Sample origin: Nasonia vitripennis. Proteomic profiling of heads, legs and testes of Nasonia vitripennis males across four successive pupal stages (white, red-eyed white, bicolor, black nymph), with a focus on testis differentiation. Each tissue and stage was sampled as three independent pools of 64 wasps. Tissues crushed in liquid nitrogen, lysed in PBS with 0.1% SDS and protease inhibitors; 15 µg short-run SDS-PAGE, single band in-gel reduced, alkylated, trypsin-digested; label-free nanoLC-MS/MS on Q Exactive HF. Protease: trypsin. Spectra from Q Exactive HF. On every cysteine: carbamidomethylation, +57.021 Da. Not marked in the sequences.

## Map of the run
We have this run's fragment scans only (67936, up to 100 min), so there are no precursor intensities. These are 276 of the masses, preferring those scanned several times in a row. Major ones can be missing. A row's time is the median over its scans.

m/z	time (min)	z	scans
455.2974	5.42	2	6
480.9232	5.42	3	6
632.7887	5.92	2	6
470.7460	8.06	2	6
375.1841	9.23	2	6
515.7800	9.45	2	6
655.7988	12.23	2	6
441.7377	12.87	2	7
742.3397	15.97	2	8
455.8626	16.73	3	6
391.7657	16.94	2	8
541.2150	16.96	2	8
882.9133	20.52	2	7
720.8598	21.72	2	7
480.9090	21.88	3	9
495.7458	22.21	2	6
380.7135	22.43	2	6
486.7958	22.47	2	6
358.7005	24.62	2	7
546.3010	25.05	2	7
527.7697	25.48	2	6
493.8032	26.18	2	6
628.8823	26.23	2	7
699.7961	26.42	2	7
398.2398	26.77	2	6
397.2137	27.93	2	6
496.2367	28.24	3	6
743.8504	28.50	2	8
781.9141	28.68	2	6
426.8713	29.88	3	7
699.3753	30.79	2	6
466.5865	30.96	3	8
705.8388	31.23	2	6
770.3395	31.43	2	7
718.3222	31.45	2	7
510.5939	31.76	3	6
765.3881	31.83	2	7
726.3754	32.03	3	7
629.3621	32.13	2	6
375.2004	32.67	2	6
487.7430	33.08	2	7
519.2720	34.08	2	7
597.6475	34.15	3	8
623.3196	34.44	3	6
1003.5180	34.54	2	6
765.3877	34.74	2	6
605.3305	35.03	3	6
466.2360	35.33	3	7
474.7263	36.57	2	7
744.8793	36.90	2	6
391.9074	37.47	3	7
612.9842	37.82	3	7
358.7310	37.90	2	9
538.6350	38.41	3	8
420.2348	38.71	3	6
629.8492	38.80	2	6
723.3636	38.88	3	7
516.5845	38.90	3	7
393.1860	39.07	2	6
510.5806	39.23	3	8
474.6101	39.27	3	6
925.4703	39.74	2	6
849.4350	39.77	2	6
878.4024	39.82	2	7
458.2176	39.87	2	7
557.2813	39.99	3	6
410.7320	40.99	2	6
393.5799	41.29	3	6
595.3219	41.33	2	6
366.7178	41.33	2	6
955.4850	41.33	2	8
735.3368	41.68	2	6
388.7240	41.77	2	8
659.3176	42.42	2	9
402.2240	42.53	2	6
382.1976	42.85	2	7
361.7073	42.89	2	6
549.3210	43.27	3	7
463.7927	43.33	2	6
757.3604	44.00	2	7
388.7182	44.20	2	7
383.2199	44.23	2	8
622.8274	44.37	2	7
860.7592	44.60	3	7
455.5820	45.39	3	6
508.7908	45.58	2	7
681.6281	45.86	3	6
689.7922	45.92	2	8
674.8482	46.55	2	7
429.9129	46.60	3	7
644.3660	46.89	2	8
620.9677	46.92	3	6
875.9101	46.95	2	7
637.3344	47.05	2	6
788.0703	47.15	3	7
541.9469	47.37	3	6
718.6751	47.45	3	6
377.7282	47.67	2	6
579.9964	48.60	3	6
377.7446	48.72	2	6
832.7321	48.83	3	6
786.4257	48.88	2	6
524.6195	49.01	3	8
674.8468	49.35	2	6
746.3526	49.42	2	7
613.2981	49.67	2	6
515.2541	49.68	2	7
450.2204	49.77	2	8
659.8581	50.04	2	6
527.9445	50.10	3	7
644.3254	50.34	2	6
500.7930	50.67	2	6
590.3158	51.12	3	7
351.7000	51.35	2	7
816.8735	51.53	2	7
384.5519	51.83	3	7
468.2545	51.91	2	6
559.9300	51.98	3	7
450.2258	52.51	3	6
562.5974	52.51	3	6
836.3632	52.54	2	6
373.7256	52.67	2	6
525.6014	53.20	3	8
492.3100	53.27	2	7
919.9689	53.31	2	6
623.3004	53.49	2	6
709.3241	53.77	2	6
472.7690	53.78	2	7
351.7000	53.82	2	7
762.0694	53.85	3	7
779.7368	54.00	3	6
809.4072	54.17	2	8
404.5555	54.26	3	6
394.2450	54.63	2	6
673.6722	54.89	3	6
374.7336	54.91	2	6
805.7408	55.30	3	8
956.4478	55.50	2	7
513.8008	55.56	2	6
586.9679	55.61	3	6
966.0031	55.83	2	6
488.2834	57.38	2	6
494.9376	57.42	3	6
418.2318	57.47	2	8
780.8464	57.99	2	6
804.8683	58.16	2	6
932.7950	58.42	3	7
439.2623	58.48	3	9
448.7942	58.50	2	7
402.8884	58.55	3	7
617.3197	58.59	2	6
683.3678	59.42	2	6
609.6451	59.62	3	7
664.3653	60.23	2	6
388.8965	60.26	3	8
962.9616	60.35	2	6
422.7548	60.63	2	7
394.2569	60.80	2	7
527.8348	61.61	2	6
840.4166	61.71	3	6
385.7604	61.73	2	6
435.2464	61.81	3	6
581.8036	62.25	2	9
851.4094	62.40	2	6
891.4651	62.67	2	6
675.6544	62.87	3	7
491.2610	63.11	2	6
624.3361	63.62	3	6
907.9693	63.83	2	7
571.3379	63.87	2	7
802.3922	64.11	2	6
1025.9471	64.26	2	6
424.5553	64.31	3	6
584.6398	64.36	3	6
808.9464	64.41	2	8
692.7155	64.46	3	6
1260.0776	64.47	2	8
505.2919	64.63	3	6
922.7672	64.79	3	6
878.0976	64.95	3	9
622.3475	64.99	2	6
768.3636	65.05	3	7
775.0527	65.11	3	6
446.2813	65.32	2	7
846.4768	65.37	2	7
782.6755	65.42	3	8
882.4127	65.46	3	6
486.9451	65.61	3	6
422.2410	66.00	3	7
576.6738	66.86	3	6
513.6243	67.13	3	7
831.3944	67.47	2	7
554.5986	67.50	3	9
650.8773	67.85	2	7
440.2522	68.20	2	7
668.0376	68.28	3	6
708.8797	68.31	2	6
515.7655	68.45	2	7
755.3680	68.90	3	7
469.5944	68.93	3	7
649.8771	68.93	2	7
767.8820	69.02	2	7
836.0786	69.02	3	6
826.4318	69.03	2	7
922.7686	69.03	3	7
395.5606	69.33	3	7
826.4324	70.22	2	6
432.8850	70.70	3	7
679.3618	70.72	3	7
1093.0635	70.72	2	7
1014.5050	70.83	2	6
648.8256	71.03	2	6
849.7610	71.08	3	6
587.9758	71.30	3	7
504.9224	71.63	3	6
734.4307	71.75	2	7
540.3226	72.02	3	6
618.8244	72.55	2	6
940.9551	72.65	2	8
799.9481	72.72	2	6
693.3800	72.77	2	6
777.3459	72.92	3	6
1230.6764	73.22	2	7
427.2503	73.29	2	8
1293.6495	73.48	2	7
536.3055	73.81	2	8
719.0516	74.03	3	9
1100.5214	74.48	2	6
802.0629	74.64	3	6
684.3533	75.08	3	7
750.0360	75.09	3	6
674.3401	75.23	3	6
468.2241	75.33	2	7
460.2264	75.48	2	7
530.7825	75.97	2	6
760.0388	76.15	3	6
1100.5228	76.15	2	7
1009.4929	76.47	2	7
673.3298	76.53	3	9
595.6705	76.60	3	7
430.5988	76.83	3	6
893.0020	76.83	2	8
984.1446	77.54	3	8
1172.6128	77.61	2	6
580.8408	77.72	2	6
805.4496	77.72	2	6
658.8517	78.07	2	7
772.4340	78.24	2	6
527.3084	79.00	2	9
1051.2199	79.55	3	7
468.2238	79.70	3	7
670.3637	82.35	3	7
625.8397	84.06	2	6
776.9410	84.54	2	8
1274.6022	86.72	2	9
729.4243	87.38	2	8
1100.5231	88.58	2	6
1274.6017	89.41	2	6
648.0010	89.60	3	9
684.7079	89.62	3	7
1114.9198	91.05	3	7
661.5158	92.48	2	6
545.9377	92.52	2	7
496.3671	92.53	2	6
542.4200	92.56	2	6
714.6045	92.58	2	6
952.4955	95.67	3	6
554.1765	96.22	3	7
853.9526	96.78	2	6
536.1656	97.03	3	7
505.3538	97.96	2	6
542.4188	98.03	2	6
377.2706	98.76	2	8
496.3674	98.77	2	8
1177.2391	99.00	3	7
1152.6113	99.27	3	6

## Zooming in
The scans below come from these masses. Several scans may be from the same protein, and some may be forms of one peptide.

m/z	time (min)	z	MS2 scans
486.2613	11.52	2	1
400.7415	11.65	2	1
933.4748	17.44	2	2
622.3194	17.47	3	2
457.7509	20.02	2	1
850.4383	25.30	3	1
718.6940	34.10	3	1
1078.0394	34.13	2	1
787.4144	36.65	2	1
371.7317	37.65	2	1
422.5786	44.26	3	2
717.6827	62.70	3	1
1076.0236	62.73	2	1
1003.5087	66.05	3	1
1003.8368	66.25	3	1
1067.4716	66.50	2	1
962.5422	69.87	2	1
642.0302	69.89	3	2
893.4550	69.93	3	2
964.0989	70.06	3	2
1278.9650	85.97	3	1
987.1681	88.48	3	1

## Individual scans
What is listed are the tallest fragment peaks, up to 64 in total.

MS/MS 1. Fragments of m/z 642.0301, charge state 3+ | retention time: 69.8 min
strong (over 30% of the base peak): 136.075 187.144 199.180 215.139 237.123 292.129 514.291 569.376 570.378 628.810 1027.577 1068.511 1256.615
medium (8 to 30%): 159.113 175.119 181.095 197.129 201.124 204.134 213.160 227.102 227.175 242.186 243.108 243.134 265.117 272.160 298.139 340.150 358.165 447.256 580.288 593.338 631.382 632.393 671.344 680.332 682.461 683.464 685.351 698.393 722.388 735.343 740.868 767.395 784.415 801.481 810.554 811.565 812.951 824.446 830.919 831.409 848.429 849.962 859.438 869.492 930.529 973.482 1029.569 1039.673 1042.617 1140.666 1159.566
Matches:
* LLNQDSLLPEGLAIKDGK [very strong]
Protein: Moesin/ezrin/radixin homolog 1 (A0A7M7G4M0)
Annotated peaks:
mz,ion
199.18,a2
204.13,y2
227.18,b2
272.16,y5-NH3++
447.26,y4
514.29,y10++
631.38,y6
767.40,b7-NH3
784.42,b7
801.48,y8
930.53,y9
1027.58,y10
1140.67,y11
Probably mixed in: TYYQLPWNHESAFIR (3+), giving y1 175.12, b2 265.12, y5 593.34, y7 859.44, y8 973.48, y9 1159.57, y10 1256.62

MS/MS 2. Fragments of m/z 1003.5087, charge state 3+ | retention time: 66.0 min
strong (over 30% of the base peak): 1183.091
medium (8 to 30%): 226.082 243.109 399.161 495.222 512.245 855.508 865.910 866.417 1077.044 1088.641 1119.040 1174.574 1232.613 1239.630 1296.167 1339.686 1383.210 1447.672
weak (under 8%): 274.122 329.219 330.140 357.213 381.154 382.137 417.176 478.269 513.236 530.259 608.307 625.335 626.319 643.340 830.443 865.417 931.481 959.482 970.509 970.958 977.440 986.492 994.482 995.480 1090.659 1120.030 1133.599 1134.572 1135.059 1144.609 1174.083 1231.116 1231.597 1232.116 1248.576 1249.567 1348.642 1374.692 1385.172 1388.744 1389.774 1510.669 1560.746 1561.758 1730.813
Matches:
* NQSSLLPDGCYIRDGVVYDVNERPLK via the M+1 peak [strong]
Protein: Moesin/ezrin/radixin homolog 1 (A0A7M7G4M0)
Annotated peaks:
mz,ion
226.08,b2-NH3
243.11,b2
330.14,b3
399.16,b4-H2O
417.18,b4
512.25,b5-H2O
513.24,b5-NH3
530.26,b5
625.34,b6-H2O
626.32,b6-NH3
643.34,b6
830.44,y14++
855.51,y7
1077.04,y18++
1133.60,y9
1134.57,y19++
1174.08,y20-H2O++
1174.57,b21-H2O++
1183.09,y20++
1231.12,y21-NH3++
1239.63,y21++
1296.17,y22++
1339.69,y23++
1348.64,b12
1374.69,y24-NH3++
1383.21,y24++
1388.74,y12

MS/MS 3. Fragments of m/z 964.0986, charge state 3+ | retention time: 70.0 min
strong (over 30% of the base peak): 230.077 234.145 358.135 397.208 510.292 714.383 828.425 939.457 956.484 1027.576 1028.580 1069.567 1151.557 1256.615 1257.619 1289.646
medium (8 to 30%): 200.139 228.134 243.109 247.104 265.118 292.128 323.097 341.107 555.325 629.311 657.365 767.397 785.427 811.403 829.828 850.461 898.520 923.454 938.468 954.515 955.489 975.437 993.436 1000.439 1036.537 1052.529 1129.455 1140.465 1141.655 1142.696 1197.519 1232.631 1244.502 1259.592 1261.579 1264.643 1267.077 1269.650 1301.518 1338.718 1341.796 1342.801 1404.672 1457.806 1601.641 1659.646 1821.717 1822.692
Matches:
* DNQPLNHSSFGCEDGYIQNGFIYSK [very strong]
Protein: Moesin/ezrin/radixin homolog 1 (A0A7M7G4M0)
Annotated peaks:
mz,ion
200.14,int. LN-CO
228.13,int. LN
230.08,b2
234.15,y2
243.11,int. NQ
292.13,int. SFG
341.11,b3-NH3
358.14,b3
397.21,y3
510.29,y4
657.37,y5
714.38,y6
811.40,y7-NH3
828.43,y7
829.83,b15++
938.47,y8-H2O
939.46,y8-NH3
956.48,y8
993.44,b9
1069.57,y9
1197.52,b11
1232.63,y10
1267.08,y22++
1289.65,y11
1404.67,y12
1601.64,b14
1821.72,b16

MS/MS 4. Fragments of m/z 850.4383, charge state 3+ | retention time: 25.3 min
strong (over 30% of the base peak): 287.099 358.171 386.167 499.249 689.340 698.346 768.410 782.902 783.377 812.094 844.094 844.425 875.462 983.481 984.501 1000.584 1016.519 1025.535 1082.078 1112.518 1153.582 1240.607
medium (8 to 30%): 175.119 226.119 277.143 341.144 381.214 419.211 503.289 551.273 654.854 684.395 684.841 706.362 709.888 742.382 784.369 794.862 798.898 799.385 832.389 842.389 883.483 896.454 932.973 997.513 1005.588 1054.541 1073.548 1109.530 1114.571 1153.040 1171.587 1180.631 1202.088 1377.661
Matches:
* DGNVIGKDGKPVKQESLGSNGSYAK via the M+1 peak [very strong]
Protein: Moesin/ezrin/radixin homolog 1 (A0A7M7G4M0)
Annotated peaks:
mz,ion
287.10,b3
358.17,a4
381.21,y3
386.17,b4
499.25,b5
684.84,y13++
709.89,b14-H2O++
782.90,y15++
799.39,b8
844.09,precursor-H2O+++
844.43,precursor-NH3+++
875.46,y17++
883.48,b17++
896.45,y9
932.97,y18++
983.48,y10
984.50,b10
1016.52,y20-H2O++
1025.54,y20++
1082.08,y21++
1112.52,y11
1180.63,b12

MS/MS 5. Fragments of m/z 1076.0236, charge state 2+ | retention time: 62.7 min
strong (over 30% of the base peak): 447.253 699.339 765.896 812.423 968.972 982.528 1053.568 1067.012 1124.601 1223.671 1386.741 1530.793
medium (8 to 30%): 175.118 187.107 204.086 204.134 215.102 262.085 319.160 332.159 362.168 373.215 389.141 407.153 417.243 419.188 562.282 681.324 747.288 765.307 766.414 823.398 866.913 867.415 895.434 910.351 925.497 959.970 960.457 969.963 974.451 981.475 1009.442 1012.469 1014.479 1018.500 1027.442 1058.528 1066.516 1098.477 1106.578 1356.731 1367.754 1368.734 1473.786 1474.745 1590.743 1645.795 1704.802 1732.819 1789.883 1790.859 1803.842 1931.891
Matches:
* DVFGSDGSYVAAGLIHDKDGK [very strong]
Protein: Moesin/ezrin/radixin homolog 1 (A0A7M7G4M0)
Annotated peaks:
mz,ion
187.11,a2
204.13,y2
215.10,b2
319.16,y3
362.17,b3
407.15,int. FGSD
419.19,b4
447.25,y4
562.28,y5
681.32,y6-H2O
699.34,y6
747.29,b8-H2O
765.31,b8
765.90,y15++
812.42,y7
823.40,y16++
866.91,y17++
867.42,y17++ isotope
895.43,y18++
910.35,b9-H2O
925.50,y8
959.97,y19-H2O++
960.46,y19-NH3++
968.97,y19++
974.45,b19++
982.53,y9
1009.44,b10-H2O
1018.50,y20++
1027.44,b10
1053.57,y10
1067.01,precursor-H2O++
1098.48,b11
1106.58,y11-H2O
1124.60,y11
1223.67,y12
1368.73,y13-H2O
1386.74,y13
1473.79,y14
1530.79,y15
1645.80,y16
1704.80,b17
1732.82,y17
1789.88,y18

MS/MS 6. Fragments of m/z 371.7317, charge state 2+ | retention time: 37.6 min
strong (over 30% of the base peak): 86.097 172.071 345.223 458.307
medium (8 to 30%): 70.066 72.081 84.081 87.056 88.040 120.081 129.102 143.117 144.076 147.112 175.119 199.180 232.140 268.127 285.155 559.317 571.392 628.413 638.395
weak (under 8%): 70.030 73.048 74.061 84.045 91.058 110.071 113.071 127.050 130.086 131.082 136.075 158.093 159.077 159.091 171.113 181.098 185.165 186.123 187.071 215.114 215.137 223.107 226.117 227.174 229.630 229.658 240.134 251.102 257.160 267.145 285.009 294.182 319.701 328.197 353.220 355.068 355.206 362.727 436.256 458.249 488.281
Matches:
* NGLIIGR [very strong]
Protein: Moesin/ezrin/radixin homolog 1 (A0A7M7G4M0)
Annotated peaks:
mz,ion
86.10,imm. L/I
87.06,a1
143.12,int. GL-CO
144.08,a2
158.09,y1-NH3
171.11,int. GL
172.07,b2
175.12,y1
199.18,int. LI-CO
215.11,y2-NH3
227.17,int. LI
229.66,y4++
232.14,y2
257.16,a3
267.15,b3-H2O
268.13,b3-NH3
285.16,b3
328.20,y3-NH3
345.22,y3
362.73,precursor-H2O++
458.31,y4
571.39,y5
628.41,y6

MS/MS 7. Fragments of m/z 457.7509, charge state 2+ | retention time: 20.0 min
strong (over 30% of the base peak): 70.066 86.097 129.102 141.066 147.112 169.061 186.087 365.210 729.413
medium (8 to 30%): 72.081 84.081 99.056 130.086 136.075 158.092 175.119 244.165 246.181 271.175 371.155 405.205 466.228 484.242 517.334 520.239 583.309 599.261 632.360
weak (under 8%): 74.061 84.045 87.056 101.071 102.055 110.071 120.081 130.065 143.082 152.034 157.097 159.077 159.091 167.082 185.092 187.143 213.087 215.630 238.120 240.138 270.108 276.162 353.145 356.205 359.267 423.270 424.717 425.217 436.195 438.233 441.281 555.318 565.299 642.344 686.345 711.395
Matches:
* ANPDGTIVK [very strong]
Protein: Moesin/ezrin/radixin homolog 1 (A0A7M7G4M0)
Annotated peaks:
mz,ion
70.07,imm. P
72.08,imm. V
74.06,imm. T
84.08,imm. K-NH3
86.10,imm. L/I
87.06,imm. N
129.10,y1-H2O
130.09,y1-NH3
141.07,int. GT-H2O
147.11,y1
158.09,a2
159.08,int. GT
169.06,b2-NH3
185.09,int. PD-CO
186.09,b2
213.09,int. PD
246.18,y2
270.11,int. PDG
356.21,y7-H2O++
359.27,y3
365.21,y7++
371.16,int. PDGT
484.24,int. PDGTI
517.33,y5
583.31,int. PDGTIV
632.36,y6
729.41,y7

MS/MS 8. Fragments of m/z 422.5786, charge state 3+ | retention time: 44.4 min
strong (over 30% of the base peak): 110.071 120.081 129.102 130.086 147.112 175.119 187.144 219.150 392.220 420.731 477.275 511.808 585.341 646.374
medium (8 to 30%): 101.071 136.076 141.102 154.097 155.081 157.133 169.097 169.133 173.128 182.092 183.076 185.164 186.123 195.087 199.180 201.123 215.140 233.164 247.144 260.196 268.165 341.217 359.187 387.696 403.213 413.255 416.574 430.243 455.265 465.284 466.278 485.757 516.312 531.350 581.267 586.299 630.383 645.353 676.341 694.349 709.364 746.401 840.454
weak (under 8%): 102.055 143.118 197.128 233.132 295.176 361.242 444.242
Matches:
* QAILGHDGLTIK [very strong]
Protein: Moesin/ezrin/radixin homolog 1 (A0A7M7G4M0)
Annotated peaks:
mz,ion
101.07,a1
110.07,imm. H
129.10,y1-H2O
130.09,y1-NH3
147.11,y1
182.09,b2-H2O
183.08,b2-NH3
260.20,y2
295.18,b3-H2O
359.19,b7-H2O++
361.24,y3
387.70,b8-H2O++
392.22,y7++
416.57,precursor-H2O+++
420.73,y8++
444.24,b9-H2O++
465.28,b5-H2O
477.28,y9++
531.35,y5
646.37,y6
840.45,y8

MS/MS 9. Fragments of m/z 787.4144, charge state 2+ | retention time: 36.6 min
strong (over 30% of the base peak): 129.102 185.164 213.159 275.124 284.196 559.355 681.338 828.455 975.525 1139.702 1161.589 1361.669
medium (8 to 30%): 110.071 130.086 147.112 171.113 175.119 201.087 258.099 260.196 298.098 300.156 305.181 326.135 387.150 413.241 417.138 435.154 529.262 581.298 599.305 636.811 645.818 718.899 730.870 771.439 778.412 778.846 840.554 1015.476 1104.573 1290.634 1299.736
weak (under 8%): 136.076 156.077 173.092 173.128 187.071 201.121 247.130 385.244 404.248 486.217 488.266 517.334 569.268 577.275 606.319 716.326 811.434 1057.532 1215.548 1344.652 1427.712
Matches:
* IVAEGEFGPDGNKIK [very strong]
Protein: Moesin/ezrin/radixin homolog 1 (A0A7M7G4M0)
Annotated peaks:
mz,ion
129.10,y1-H2O
130.09,y1-NH3
147.11,y1
171.11,int. VA
173.09,int. AE-CO
185.16,a2
187.07,int. EG
201.09,int. AE
213.16,b2
260.20,y2
284.20,b3
300.16,int. VAE
385.24,a4
387.15,int. AEGE
413.24,b4
488.27,y9++
559.36,y5
581.30,y11++
599.31,b6
636.81,y12-H2O++
645.82,y12++
681.34,y13++
730.87,y14++
771.44,y7
778.41,precursor-H2O++
811.43,y8-NH3
828.46,y8
975.53,y9
1015.48,b10
1104.57,y10
1161.59,y11
1290.63,y12
1344.65,y13-NH3
1361.67,y13
1427.71,b14

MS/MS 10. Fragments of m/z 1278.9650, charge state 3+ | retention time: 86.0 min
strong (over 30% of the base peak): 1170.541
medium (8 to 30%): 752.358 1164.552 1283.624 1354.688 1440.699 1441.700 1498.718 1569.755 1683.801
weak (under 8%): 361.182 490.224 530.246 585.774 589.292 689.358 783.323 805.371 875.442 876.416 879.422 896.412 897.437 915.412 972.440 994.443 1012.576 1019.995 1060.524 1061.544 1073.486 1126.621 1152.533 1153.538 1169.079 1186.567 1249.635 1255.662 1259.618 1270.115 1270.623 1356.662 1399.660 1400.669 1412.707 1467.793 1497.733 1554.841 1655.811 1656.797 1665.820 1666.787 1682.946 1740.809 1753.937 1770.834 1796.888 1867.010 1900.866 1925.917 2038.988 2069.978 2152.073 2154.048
Matches:
* TDETYIRDGLIYGWGGQLLNAGSALPTGYYVEEGR [very strong]
Protein: Moesin/ezrin/radixin homolog 1 (A0A7M7G4M0)
Annotated peaks:
mz,ion
361.18,y3
490.22,y4
585.77,y10++
589.29,y5
752.36,y6
879.42,b7
915.41,y7
972.44,y8
994.44,b8
1020.00,b18++
1073.49,y9
1152.53,y10-H2O
1153.54,y10-H2O isotope
1164.55,b10
1169.08,b21++
1170.54,y10
1259.62,b11-H2O
1270.62,y24-H2O++
1283.62,y11
1412.71,y27-NH3++
1440.70,b12
1441.70,y13
1497.73,b13
1498.72,y14
1569.76,y15
1655.81,a14
1666.79,b14-NH3
1683.80,b14
1740.81,b15
1796.89,y17
1925.92,b17
2038.99,b18
2152.07,b19
Probably mixed in: AEEYAQLAQSIVENPLLNGETIR (2+), giving y6 689.36, b7 805.37, y9 1012.58, y10 1126.62, y11 1255.66, y14 1554.84, y16 1753.94

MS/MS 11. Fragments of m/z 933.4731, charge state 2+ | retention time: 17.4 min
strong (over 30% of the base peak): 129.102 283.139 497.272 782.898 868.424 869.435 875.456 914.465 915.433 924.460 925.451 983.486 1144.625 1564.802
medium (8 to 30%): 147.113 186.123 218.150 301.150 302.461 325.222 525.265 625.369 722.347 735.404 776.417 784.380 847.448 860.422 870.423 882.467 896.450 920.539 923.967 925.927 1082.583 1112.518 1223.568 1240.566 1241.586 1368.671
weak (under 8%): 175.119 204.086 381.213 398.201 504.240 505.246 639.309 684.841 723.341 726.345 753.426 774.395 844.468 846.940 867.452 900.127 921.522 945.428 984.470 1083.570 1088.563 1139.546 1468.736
Matches:
* DGKPVKQESLGSNGSYAK via the M+1 peak [very strong]
Protein: Moesin/ezrin/radixin homolog 1 (A0A7M7G4M0)
Annotated peaks:
mz,ion
129.10,y1-H2O
147.11,y1
186.12,int. GK
218.15,y2
283.14,b3-H2O
301.15,b3
325.22,int. KPV
381.21,y3
398.20,b4
497.27,b5
525.27,y5
625.37,b6
639.31,y6
684.84,y13++
726.35,y7
735.40,b7-H2O
753.43,b7
774.40,y15-NH3++
782.90,y15++
846.94,y16++
847.45,y16++ isotope
875.46,y17++
882.47,b8
896.45,y9
923.97,precursor-H2O++
924.46,precursor-NH3++
983.49,y10
1082.58,b10
1112.52,y11
1223.57,y12-NH3
1240.57,y12
1368.67,y13
1564.80,y15

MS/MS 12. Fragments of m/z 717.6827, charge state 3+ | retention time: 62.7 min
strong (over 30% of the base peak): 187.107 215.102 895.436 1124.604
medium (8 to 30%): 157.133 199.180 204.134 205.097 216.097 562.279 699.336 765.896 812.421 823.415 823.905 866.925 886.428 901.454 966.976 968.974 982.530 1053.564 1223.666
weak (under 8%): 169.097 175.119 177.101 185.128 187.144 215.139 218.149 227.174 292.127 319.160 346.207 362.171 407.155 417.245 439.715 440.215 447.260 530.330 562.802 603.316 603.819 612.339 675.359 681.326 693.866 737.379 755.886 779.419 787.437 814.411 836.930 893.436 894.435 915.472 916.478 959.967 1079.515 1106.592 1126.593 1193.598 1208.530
Same neutral mass as scan 5, in a different charge state and at about the same time. Recurring here: scan 5's y10, y11, y12, y15++, y16++, y17++, y18++ and y19++.
Matches:
* DVFGSDGSYVAAGLIHDKDGK [very strong]
Protein: Moesin/ezrin/radixin homolog 1 (A0A7M7G4M0)
Annotated peaks:
mz,ion
177.10,int. FG-CO
187.11,a2
199.18,int. LI-CO
204.13,y2
205.10,int. FG
215.10,b2
227.17,int. LI
292.13,int. FGS
319.16,y3
362.17,b3
407.16,int. FGSD
447.26,y4
562.28,y5
562.80,y11++
603.82,y12-NH3++
612.34,y12++
681.33,y6-H2O
693.87,y13++
699.34,y6
737.38,y14++
765.90,y15++
812.42,y7
814.41,y16-H2O++
823.42,y16++
866.93,y17++
886.43,y18-H2O++
895.44,y18++
959.97,y19-H2O++
968.97,y19++
982.53,y9
1053.56,y10
1106.59,y11-H2O
1124.60,y11
1208.53,b13-H2O
1223.67,y12

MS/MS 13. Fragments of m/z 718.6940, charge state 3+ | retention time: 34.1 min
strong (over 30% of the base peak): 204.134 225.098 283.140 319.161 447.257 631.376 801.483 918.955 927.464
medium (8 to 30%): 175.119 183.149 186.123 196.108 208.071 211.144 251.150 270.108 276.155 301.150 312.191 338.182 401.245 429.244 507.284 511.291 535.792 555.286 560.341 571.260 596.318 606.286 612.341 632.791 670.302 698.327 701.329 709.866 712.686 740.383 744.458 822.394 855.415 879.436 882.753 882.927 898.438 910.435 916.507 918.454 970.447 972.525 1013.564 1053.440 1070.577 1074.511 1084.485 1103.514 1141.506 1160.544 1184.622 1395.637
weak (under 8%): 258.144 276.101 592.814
Matches:
* DGKPLTQDDNGPDGIAIKDGK [very strong]
Protein: Moesin/ezrin/radixin homolog 1 (A0A7M7G4M0)
Annotated peaks:
mz,ion
183.15,int. PL-CO
186.12,y2-H2O
204.13,y2
211.14,int. PL
270.11,int. GPD
283.14,b3-H2O
301.15,b3
312.19,int. PLT
319.16,y3
401.25,y8++
429.24,y4-H2O
447.26,y4
507.28,y10++
511.29,b5
535.79,y11++
560.34,y5
571.26,b11++
592.81,y12++
612.34,b6
631.38,y6
670.30,int. PLTQDD
712.69,precursor-H2O+++
740.38,b7
744.46,y7
801.48,y8
822.39,y16++
855.42,b8
916.51,y9
918.45,b18++
918.96,y18-NH3++
927.46,y18++
970.45,b9
1013.56,y10
1070.58,y11
1084.49,b10
1141.51,b11
1184.62,y12

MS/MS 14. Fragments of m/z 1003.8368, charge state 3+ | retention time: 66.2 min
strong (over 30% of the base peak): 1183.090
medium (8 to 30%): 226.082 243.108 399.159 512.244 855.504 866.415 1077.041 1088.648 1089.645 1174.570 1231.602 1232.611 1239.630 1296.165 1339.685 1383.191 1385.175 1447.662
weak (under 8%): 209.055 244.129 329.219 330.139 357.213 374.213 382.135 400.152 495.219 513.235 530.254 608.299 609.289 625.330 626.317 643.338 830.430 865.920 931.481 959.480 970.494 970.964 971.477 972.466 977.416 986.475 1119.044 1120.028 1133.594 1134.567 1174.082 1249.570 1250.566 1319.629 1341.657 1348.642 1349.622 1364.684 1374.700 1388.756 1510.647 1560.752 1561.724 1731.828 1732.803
Matches:
* NQSSLLPDGCYIRDGVVYDVNERPLK via the M+2 peak [strong]
Protein: Moesin/ezrin/radixin homolog 1 (A0A7M7G4M0)
Annotated peaks:
mz,ion
226.08,b2-NH3
243.11,b2
330.14,b3
399.16,b4-H2O
400.15,b4-NH3
512.24,b5-H2O
513.24,b5-NH3
530.25,b5
625.33,b6-H2O
626.32,b6-NH3
643.34,b6
830.43,y14++
855.50,y7
1077.04,y18++
1133.59,y9
1134.57,y19++
1174.08,y20-H2O++
1174.57,b21-H2O++
1183.09,y20++
1239.63,y21++
1296.17,y22++
1339.69,y23++
1348.64,b12
1374.70,y24-NH3++
1383.19,y24++
1388.76,y12

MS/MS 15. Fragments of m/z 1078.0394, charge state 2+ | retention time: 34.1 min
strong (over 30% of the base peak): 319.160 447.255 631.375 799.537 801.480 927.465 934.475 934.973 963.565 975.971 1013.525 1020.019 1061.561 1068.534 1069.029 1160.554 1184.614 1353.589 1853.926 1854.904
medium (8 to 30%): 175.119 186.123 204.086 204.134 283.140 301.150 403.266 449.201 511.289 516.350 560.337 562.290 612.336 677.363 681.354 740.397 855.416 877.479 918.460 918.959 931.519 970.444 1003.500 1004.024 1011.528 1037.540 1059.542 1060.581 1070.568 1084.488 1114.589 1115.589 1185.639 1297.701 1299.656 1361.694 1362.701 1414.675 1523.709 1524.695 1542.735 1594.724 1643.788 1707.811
Matches:
* DGKPLTQDDNGPDGIAIKDGK via the M+1 peak [very strong]
Protein: Moesin/ezrin/radixin homolog 1 (A0A7M7G4M0)
Annotated peaks:
mz,ion
186.12,y2-H2O
204.13,y2
283.14,b3-H2O
301.15,b3
319.16,y3
447.26,y4
511.29,b5
560.34,y5
612.34,b6
631.38,y6
740.40,b7
801.48,y8
855.42,b8
918.46,b18++
918.96,y18-NH3++
927.47,y18++
970.44,b9
975.97,b19++
1020.02,y20++
1068.53,precursor-H2O++
1069.03,precursor-NH3++
1070.57,y11
1084.49,b10
1184.61,y12
1299.66,y13
1353.59,b13
1414.68,y14
1523.71,b15
1542.74,y15
1594.72,b16
1643.79,y16
1707.81,b17
1853.93,y18

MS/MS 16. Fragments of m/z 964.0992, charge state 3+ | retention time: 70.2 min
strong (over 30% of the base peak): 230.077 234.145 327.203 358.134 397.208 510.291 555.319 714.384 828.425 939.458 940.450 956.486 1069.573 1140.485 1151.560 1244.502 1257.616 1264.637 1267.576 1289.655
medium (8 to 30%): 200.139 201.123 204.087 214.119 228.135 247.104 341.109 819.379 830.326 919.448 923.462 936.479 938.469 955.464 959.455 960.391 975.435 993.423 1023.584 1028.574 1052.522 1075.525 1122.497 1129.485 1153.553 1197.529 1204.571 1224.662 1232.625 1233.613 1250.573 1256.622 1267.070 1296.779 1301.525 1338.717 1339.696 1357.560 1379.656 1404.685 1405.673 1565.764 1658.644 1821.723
The same precursor as scan 3 and at about the same time. The peaks in common include scan 3's y6, y7, y8, y9, y10, y11, y12 and y22++.
Matches:
* DNQPLNHSSFGCEDGYIQNGFIYSK [very strong]
Protein: Moesin/ezrin/radixin homolog 1 (A0A7M7G4M0)
Annotated peaks:
mz,ion
200.14,int. LN-CO
228.14,int. LN
230.08,b2
234.15,y2
341.11,b3-NH3
358.13,b3
397.21,y3
510.29,y4
714.38,y6
819.38,b7
828.43,y7
938.47,y8-H2O
939.46,y8-NH3
956.49,y8
975.44,b9-H2O
993.42,b9
1052.52,y9-NH3
1069.57,y9
1122.50,b10-H2O
1140.49,b10
1197.53,b11
1232.63,y10
1267.07,y22++
1267.58,y22++ isotope
1289.66,y11
1357.56,b12
1404.69,y12
1658.64,b15
1821.72,b16

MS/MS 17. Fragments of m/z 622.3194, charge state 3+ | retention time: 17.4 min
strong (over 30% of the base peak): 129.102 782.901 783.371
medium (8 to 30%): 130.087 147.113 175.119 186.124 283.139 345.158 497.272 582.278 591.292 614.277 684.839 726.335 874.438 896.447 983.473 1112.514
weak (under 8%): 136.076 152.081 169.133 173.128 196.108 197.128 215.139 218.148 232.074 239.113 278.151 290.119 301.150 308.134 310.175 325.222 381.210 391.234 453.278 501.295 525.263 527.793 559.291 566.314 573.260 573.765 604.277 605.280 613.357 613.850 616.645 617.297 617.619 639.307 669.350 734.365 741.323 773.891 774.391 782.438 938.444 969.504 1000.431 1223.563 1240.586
Matches:
* DGKPVKQESLGSNGSYAK [very strong]
Protein: Moesin/ezrin/radixin homolog 1 (A0A7M7G4M0)
Annotated peaks:
mz,ion
129.10,y1-H2O
130.09,y1-NH3
136.08,imm. Y
147.11,y1
169.13,int. PV-CO
186.12,int. GK
197.13,int. PV
218.15,y2
283.14,b3-H2O
301.15,b3
325.22,int. KPV
381.21,y3
453.28,int. PVKQ
497.27,b5
525.26,y5
616.65,precursor-NH3+++
639.31,y6
669.35,int. PVKQES
684.84,y13++
726.34,y7
734.37,y14++
773.89,y15-H2O++
774.39,y15-NH3++
782.90,y15++
783.37,y8
896.45,y9
969.50,b9
983.47,y10
1112.51,y11
1223.56,y12-NH3
1240.59,y12

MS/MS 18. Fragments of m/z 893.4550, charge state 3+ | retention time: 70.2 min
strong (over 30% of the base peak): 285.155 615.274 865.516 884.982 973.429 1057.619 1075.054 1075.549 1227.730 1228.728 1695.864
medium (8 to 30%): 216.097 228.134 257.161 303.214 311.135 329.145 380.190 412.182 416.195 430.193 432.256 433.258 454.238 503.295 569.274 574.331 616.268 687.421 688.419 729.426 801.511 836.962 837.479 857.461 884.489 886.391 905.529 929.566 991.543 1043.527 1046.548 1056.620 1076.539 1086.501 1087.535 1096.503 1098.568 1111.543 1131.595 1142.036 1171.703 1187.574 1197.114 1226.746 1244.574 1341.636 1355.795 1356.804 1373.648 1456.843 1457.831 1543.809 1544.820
Matches:
* NGLMLGPNGKPLLQGTLSSETCYVK via the M+1 peak [moderate]
* NGLMLGPN[Deamidated]GKPLLQGTLSSETCYVK [very weak]
Protein: Moesin/ezrin/radixin homolog 1 (A0A7M7G4M0)
Annotated peaks, assuming the first:
mz,ion
257.16,a3
285.16,b3
416.20,b4
569.27,y4
886.39,y7
973.43,y8
1046.55,y19++
1075.05,y20++
1075.55,y20++ isotope
1131.60,y21++
1197.11,y22++
1244.57,y11
1695.86,y15

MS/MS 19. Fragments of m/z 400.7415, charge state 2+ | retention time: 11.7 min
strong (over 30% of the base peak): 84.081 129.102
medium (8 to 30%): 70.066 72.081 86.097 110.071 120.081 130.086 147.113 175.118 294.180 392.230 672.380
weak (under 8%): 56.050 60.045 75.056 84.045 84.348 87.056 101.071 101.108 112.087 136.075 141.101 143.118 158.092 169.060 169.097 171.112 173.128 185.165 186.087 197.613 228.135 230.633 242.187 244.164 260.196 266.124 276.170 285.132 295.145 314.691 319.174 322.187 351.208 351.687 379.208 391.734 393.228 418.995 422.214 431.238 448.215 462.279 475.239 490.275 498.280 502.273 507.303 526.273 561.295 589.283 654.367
Matches:
* KGLAHFK [very strong]
Protein: Moesin/ezrin/radixin homolog 1 (A0A7M7G4M0)
Annotated peaks:
mz,ion
84.08,imm. K-NH3
86.10,imm. L/I
101.11,a1
110.07,imm. H
120.08,imm. F
129.10,y1-H2O
130.09,y1-NH3
147.11,y1
169.10,b2-NH3
276.17,y2-H2O
294.18,y2
319.17,b6-NH3++
322.19,int. LAH
379.21,int. GLAH
391.73,precursor-H2O++
392.23,precursor-NH3++
431.24,y3
490.28,b5-NH3
502.27,y4
507.30,b5
654.37,b6
672.38,y6

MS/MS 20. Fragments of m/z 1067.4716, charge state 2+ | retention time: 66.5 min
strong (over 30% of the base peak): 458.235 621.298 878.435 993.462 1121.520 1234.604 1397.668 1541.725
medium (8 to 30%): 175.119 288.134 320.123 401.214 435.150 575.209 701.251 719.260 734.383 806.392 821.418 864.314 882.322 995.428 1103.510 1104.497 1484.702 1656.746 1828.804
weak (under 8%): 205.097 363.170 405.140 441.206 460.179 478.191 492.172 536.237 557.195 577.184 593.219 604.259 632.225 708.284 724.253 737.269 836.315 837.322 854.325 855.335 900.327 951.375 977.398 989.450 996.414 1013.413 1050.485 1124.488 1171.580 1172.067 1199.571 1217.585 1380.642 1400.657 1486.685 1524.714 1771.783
Matches:
* GTFGDDGSYIQDGSIYGPER [very strong]
Protein: Moesin/ezrin/radixin homolog 1 (A0A7M7G4M0)
Annotated peaks:
mz,ion
175.12,y1
205.10,int. FG
288.13,b3-H2O
320.12,int. FGD
363.17,b4
401.21,y3
435.15,int. FGDD
441.21,y4-NH3
458.24,y4
460.18,b5-H2O
478.19,b5
575.21,b6-H2O
593.22,b6
621.30,y5
632.23,b7-H2O
719.26,b8-H2O
734.38,y6
737.27,b8
821.42,y7
878.44,y8
882.32,b9-H2O
993.46,y9
1013.41,b10
1103.51,y10-H2O
1104.50,y10-NH3
1121.52,y10
1217.59,y11-NH3
1234.60,y11
1380.64,y12-NH3
1397.67,y12
1484.70,y13
1541.73,y14
1656.75,y15
1771.78,y16
1828.80,y17

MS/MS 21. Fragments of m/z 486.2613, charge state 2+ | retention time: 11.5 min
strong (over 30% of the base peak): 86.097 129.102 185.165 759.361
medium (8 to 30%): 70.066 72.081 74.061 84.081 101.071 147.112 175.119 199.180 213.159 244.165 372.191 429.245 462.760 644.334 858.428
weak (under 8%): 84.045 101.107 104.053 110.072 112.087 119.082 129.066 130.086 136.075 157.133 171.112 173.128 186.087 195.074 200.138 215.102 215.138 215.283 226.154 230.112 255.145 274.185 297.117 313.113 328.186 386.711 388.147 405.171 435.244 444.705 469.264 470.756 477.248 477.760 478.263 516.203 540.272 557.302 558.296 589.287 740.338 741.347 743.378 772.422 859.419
Matches:
* IVDSQGQPK [very strong]
Protein: Moesin/ezrin/radixin homolog 1 (A0A7M7G4M0)
Annotated peaks:
mz,ion
70.07,imm. P
72.08,imm. V
84.05,imm. Q-NH3
84.08,imm. K-NH3
86.10,imm. L/I
101.07,imm. Q
101.11,imm. K
129.10,y1-H2O
130.09,y1-NH3
147.11,y1
185.17,a2
186.09,int. QG
213.16,b2
215.10,int. VD
226.15,y2-H2O
244.17,y2
328.19,b3
388.15,int. DSQG
429.25,y4
540.27,y5-NH3
557.30,y5
644.33,y6
741.35,y7-H2O
759.36,y7
858.43,y8

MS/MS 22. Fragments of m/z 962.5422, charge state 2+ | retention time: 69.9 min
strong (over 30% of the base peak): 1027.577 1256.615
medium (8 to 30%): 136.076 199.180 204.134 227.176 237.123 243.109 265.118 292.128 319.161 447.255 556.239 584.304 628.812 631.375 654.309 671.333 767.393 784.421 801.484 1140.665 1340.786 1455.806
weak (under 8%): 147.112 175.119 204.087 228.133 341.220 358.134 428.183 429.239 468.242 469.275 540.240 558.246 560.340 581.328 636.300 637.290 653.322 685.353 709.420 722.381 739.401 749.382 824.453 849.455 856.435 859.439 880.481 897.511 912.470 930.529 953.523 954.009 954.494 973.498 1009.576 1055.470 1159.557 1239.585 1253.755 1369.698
The same neutral mass as scan 1, at another charge and at about the same time. Recurring here: scan 1's b7, y2, y4, y6, y8, y9, y10 and y11.
Matches:
* LLNQDSLLPEGLAIKDGK [very strong]
Protein: Moesin/ezrin/radixin homolog 1 (A0A7M7G4M0)
Annotated peaks:
mz,ion
147.11,y1
199.18,a2
204.13,y2
227.18,b2
228.13,int. LN
243.11,int. NQ
319.16,y3
341.22,b3
358.13,int. NQD
429.24,y4-H2O
447.26,y4
468.24,int. PEGLA
469.28,b4
560.34,y5
581.33,int. PEGLAI
584.30,b5
631.38,y6
653.32,b6-H2O
654.31,b6-NH3
671.33,b6
767.39,b7-NH3
784.42,b7
801.48,y8
849.46,y16++
880.48,b8-NH3
897.51,b8
930.53,y9
953.52,precursor-H2O++
954.01,precursor-NH3++
1009.58,y10-H2O
1027.58,y10
1140.67,y11
1253.76,y12
1340.79,y13
1455.81,y14

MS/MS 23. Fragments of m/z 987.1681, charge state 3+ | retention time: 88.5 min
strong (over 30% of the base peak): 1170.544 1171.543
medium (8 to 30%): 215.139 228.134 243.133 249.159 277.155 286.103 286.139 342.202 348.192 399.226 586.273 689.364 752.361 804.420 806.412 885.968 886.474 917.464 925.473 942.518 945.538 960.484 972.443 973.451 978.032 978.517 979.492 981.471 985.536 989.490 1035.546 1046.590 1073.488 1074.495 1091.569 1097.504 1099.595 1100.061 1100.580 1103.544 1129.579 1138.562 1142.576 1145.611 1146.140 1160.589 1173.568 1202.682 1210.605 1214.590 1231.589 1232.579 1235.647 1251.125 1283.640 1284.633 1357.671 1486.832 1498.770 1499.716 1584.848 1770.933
Matches:
* DGLIYGWGGQLLNAGSALPTGYYVEEGR via the M+3 peak [moderate]
* DGLIYGWGGQLLN[Deamidated]AGSALPTGYYVEEGR via the M+2 peak [very weak]
Protein: Moesin/ezrin/radixin homolog 1 (A0A7M7G4M0)
Annotated peaks, assuming the first:
mz,ion
286.14,b3
399.23,b4
752.36,y6
972.44,y8
973.45,y8 isotope
1073.49,y9
1074.50,y9 isotope
1142.58,b11-H2O
1160.59,b11
1170.54,y10
1171.54,y10 isotope
1283.64,y11
1284.63,y11 isotope

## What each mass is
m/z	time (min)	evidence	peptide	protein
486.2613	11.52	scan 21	IVDSQGQPK	Moesin/ezrin/radixin homolog 1 (A0A7M7G4M0)
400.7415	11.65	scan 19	KGLAHFK	Moesin/ezrin/radixin homolog 1 (A0A7M7G4M0)
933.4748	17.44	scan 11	DGKPVKQESLGSNGSYAK via the M+1 peak	Moesin/ezrin/radixin homolog 1 (A0A7M7G4M0)
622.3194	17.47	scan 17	DGKPVKQESLGSNGSYAK	Moesin/ezrin/radixin homolog 1 (A0A7M7G4M0)
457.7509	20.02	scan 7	ANPDGTIVK	Moesin/ezrin/radixin homolog 1 (A0A7M7G4M0)
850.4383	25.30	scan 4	DGNVIGKDGKPVKQESLGSNGSYAK via the M+1 peak	Moesin/ezrin/radixin homolog 1 (A0A7M7G4M0)
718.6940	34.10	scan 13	DGKPLTQDDNGPDGIAIKDGK	Moesin/ezrin/radixin homolog 1 (A0A7M7G4M0)
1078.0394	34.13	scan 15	DGKPLTQDDNGPDGIAIKDGK via the M+1 peak	Moesin/ezrin/radixin homolog 1 (A0A7M7G4M0)
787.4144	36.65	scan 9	IVAEGEFGPDGNKIK	Moesin/ezrin/radixin homolog 1 (A0A7M7G4M0)
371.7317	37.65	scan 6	NGLIIGR	Moesin/ezrin/radixin homolog 1 (A0A7M7G4M0)
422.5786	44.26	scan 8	QAILGHDGLTIK	Moesin/ezrin/radixin homolog 1 (A0A7M7G4M0)
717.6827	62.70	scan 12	DVFGSDGSYVAAGLIHDKDGK	Moesin/ezrin/radixin homolog 1 (A0A7M7G4M0)
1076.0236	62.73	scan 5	DVFGSDGSYVAAGLIHDKDGK	Moesin/ezrin/radixin homolog 1 (A0A7M7G4M0)
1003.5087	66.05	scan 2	NQSSLLPDGCYIRDGVVYDVNERPLK via the M+1 peak	Moesin/ezrin/radixin homolog 1 (A0A7M7G4M0)
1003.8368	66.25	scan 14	NQSSLLPDGCYIRDGVVYDVNERPLK via the M+2 peak	Moesin/ezrin/radixin homolog 1 (A0A7M7G4M0)
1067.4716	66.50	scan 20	GTFGDDGSYIQDGSIYGPER	Moesin/ezrin/radixin homolog 1 (A0A7M7G4M0)
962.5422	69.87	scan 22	LLNQDSLLPEGLAIKDGK	Moesin/ezrin/radixin homolog 1 (A0A7M7G4M0)
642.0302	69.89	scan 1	LLNQDSLLPEGLAIKDGK	Moesin/ezrin/radixin homolog 1 (A0A7M7G4M0)
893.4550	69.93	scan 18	NGLMLGPNGKPLLQGTLSSETCYVK via the M+1 peak (modification uncertain)	Moesin/ezrin/radixin homolog 1 (A0A7M7G4M0)
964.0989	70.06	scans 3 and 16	DNQPLNHSSFGCEDGYIQNGFIYSK	Moesin/ezrin/radixin homolog 1 (A0A7M7G4M0)
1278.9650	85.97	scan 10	TDETYIRDGLIYGWGGQLLNAGSALPTGYYVEEGR	Moesin/ezrin/radixin homolog 1 (A0A7M7G4M0)
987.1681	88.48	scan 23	DGLIYGWGGQLLNAGSALPTGYYVEEGR via the M+3 peak (uncertain)	Moesin/ezrin/radixin homolog 1 (A0A7M7G4M0)

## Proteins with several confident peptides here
- Scans 1, 2, 3, 4, 5, 6, 7, 8, 9, 10, 11, 12, 13, 14, 15, 16, 17, 18, 19, 20, 21, 22 and 23: 17 peptides of Moesin/ezrin/radixin homolog 1 (A0A7M7G4M0). These scans cover residues 1107-1150, 1154-1171, 1233-1331, 1337-1371, 1376-1400, 1408-1427 and 1485-1518 of its 1969 residues.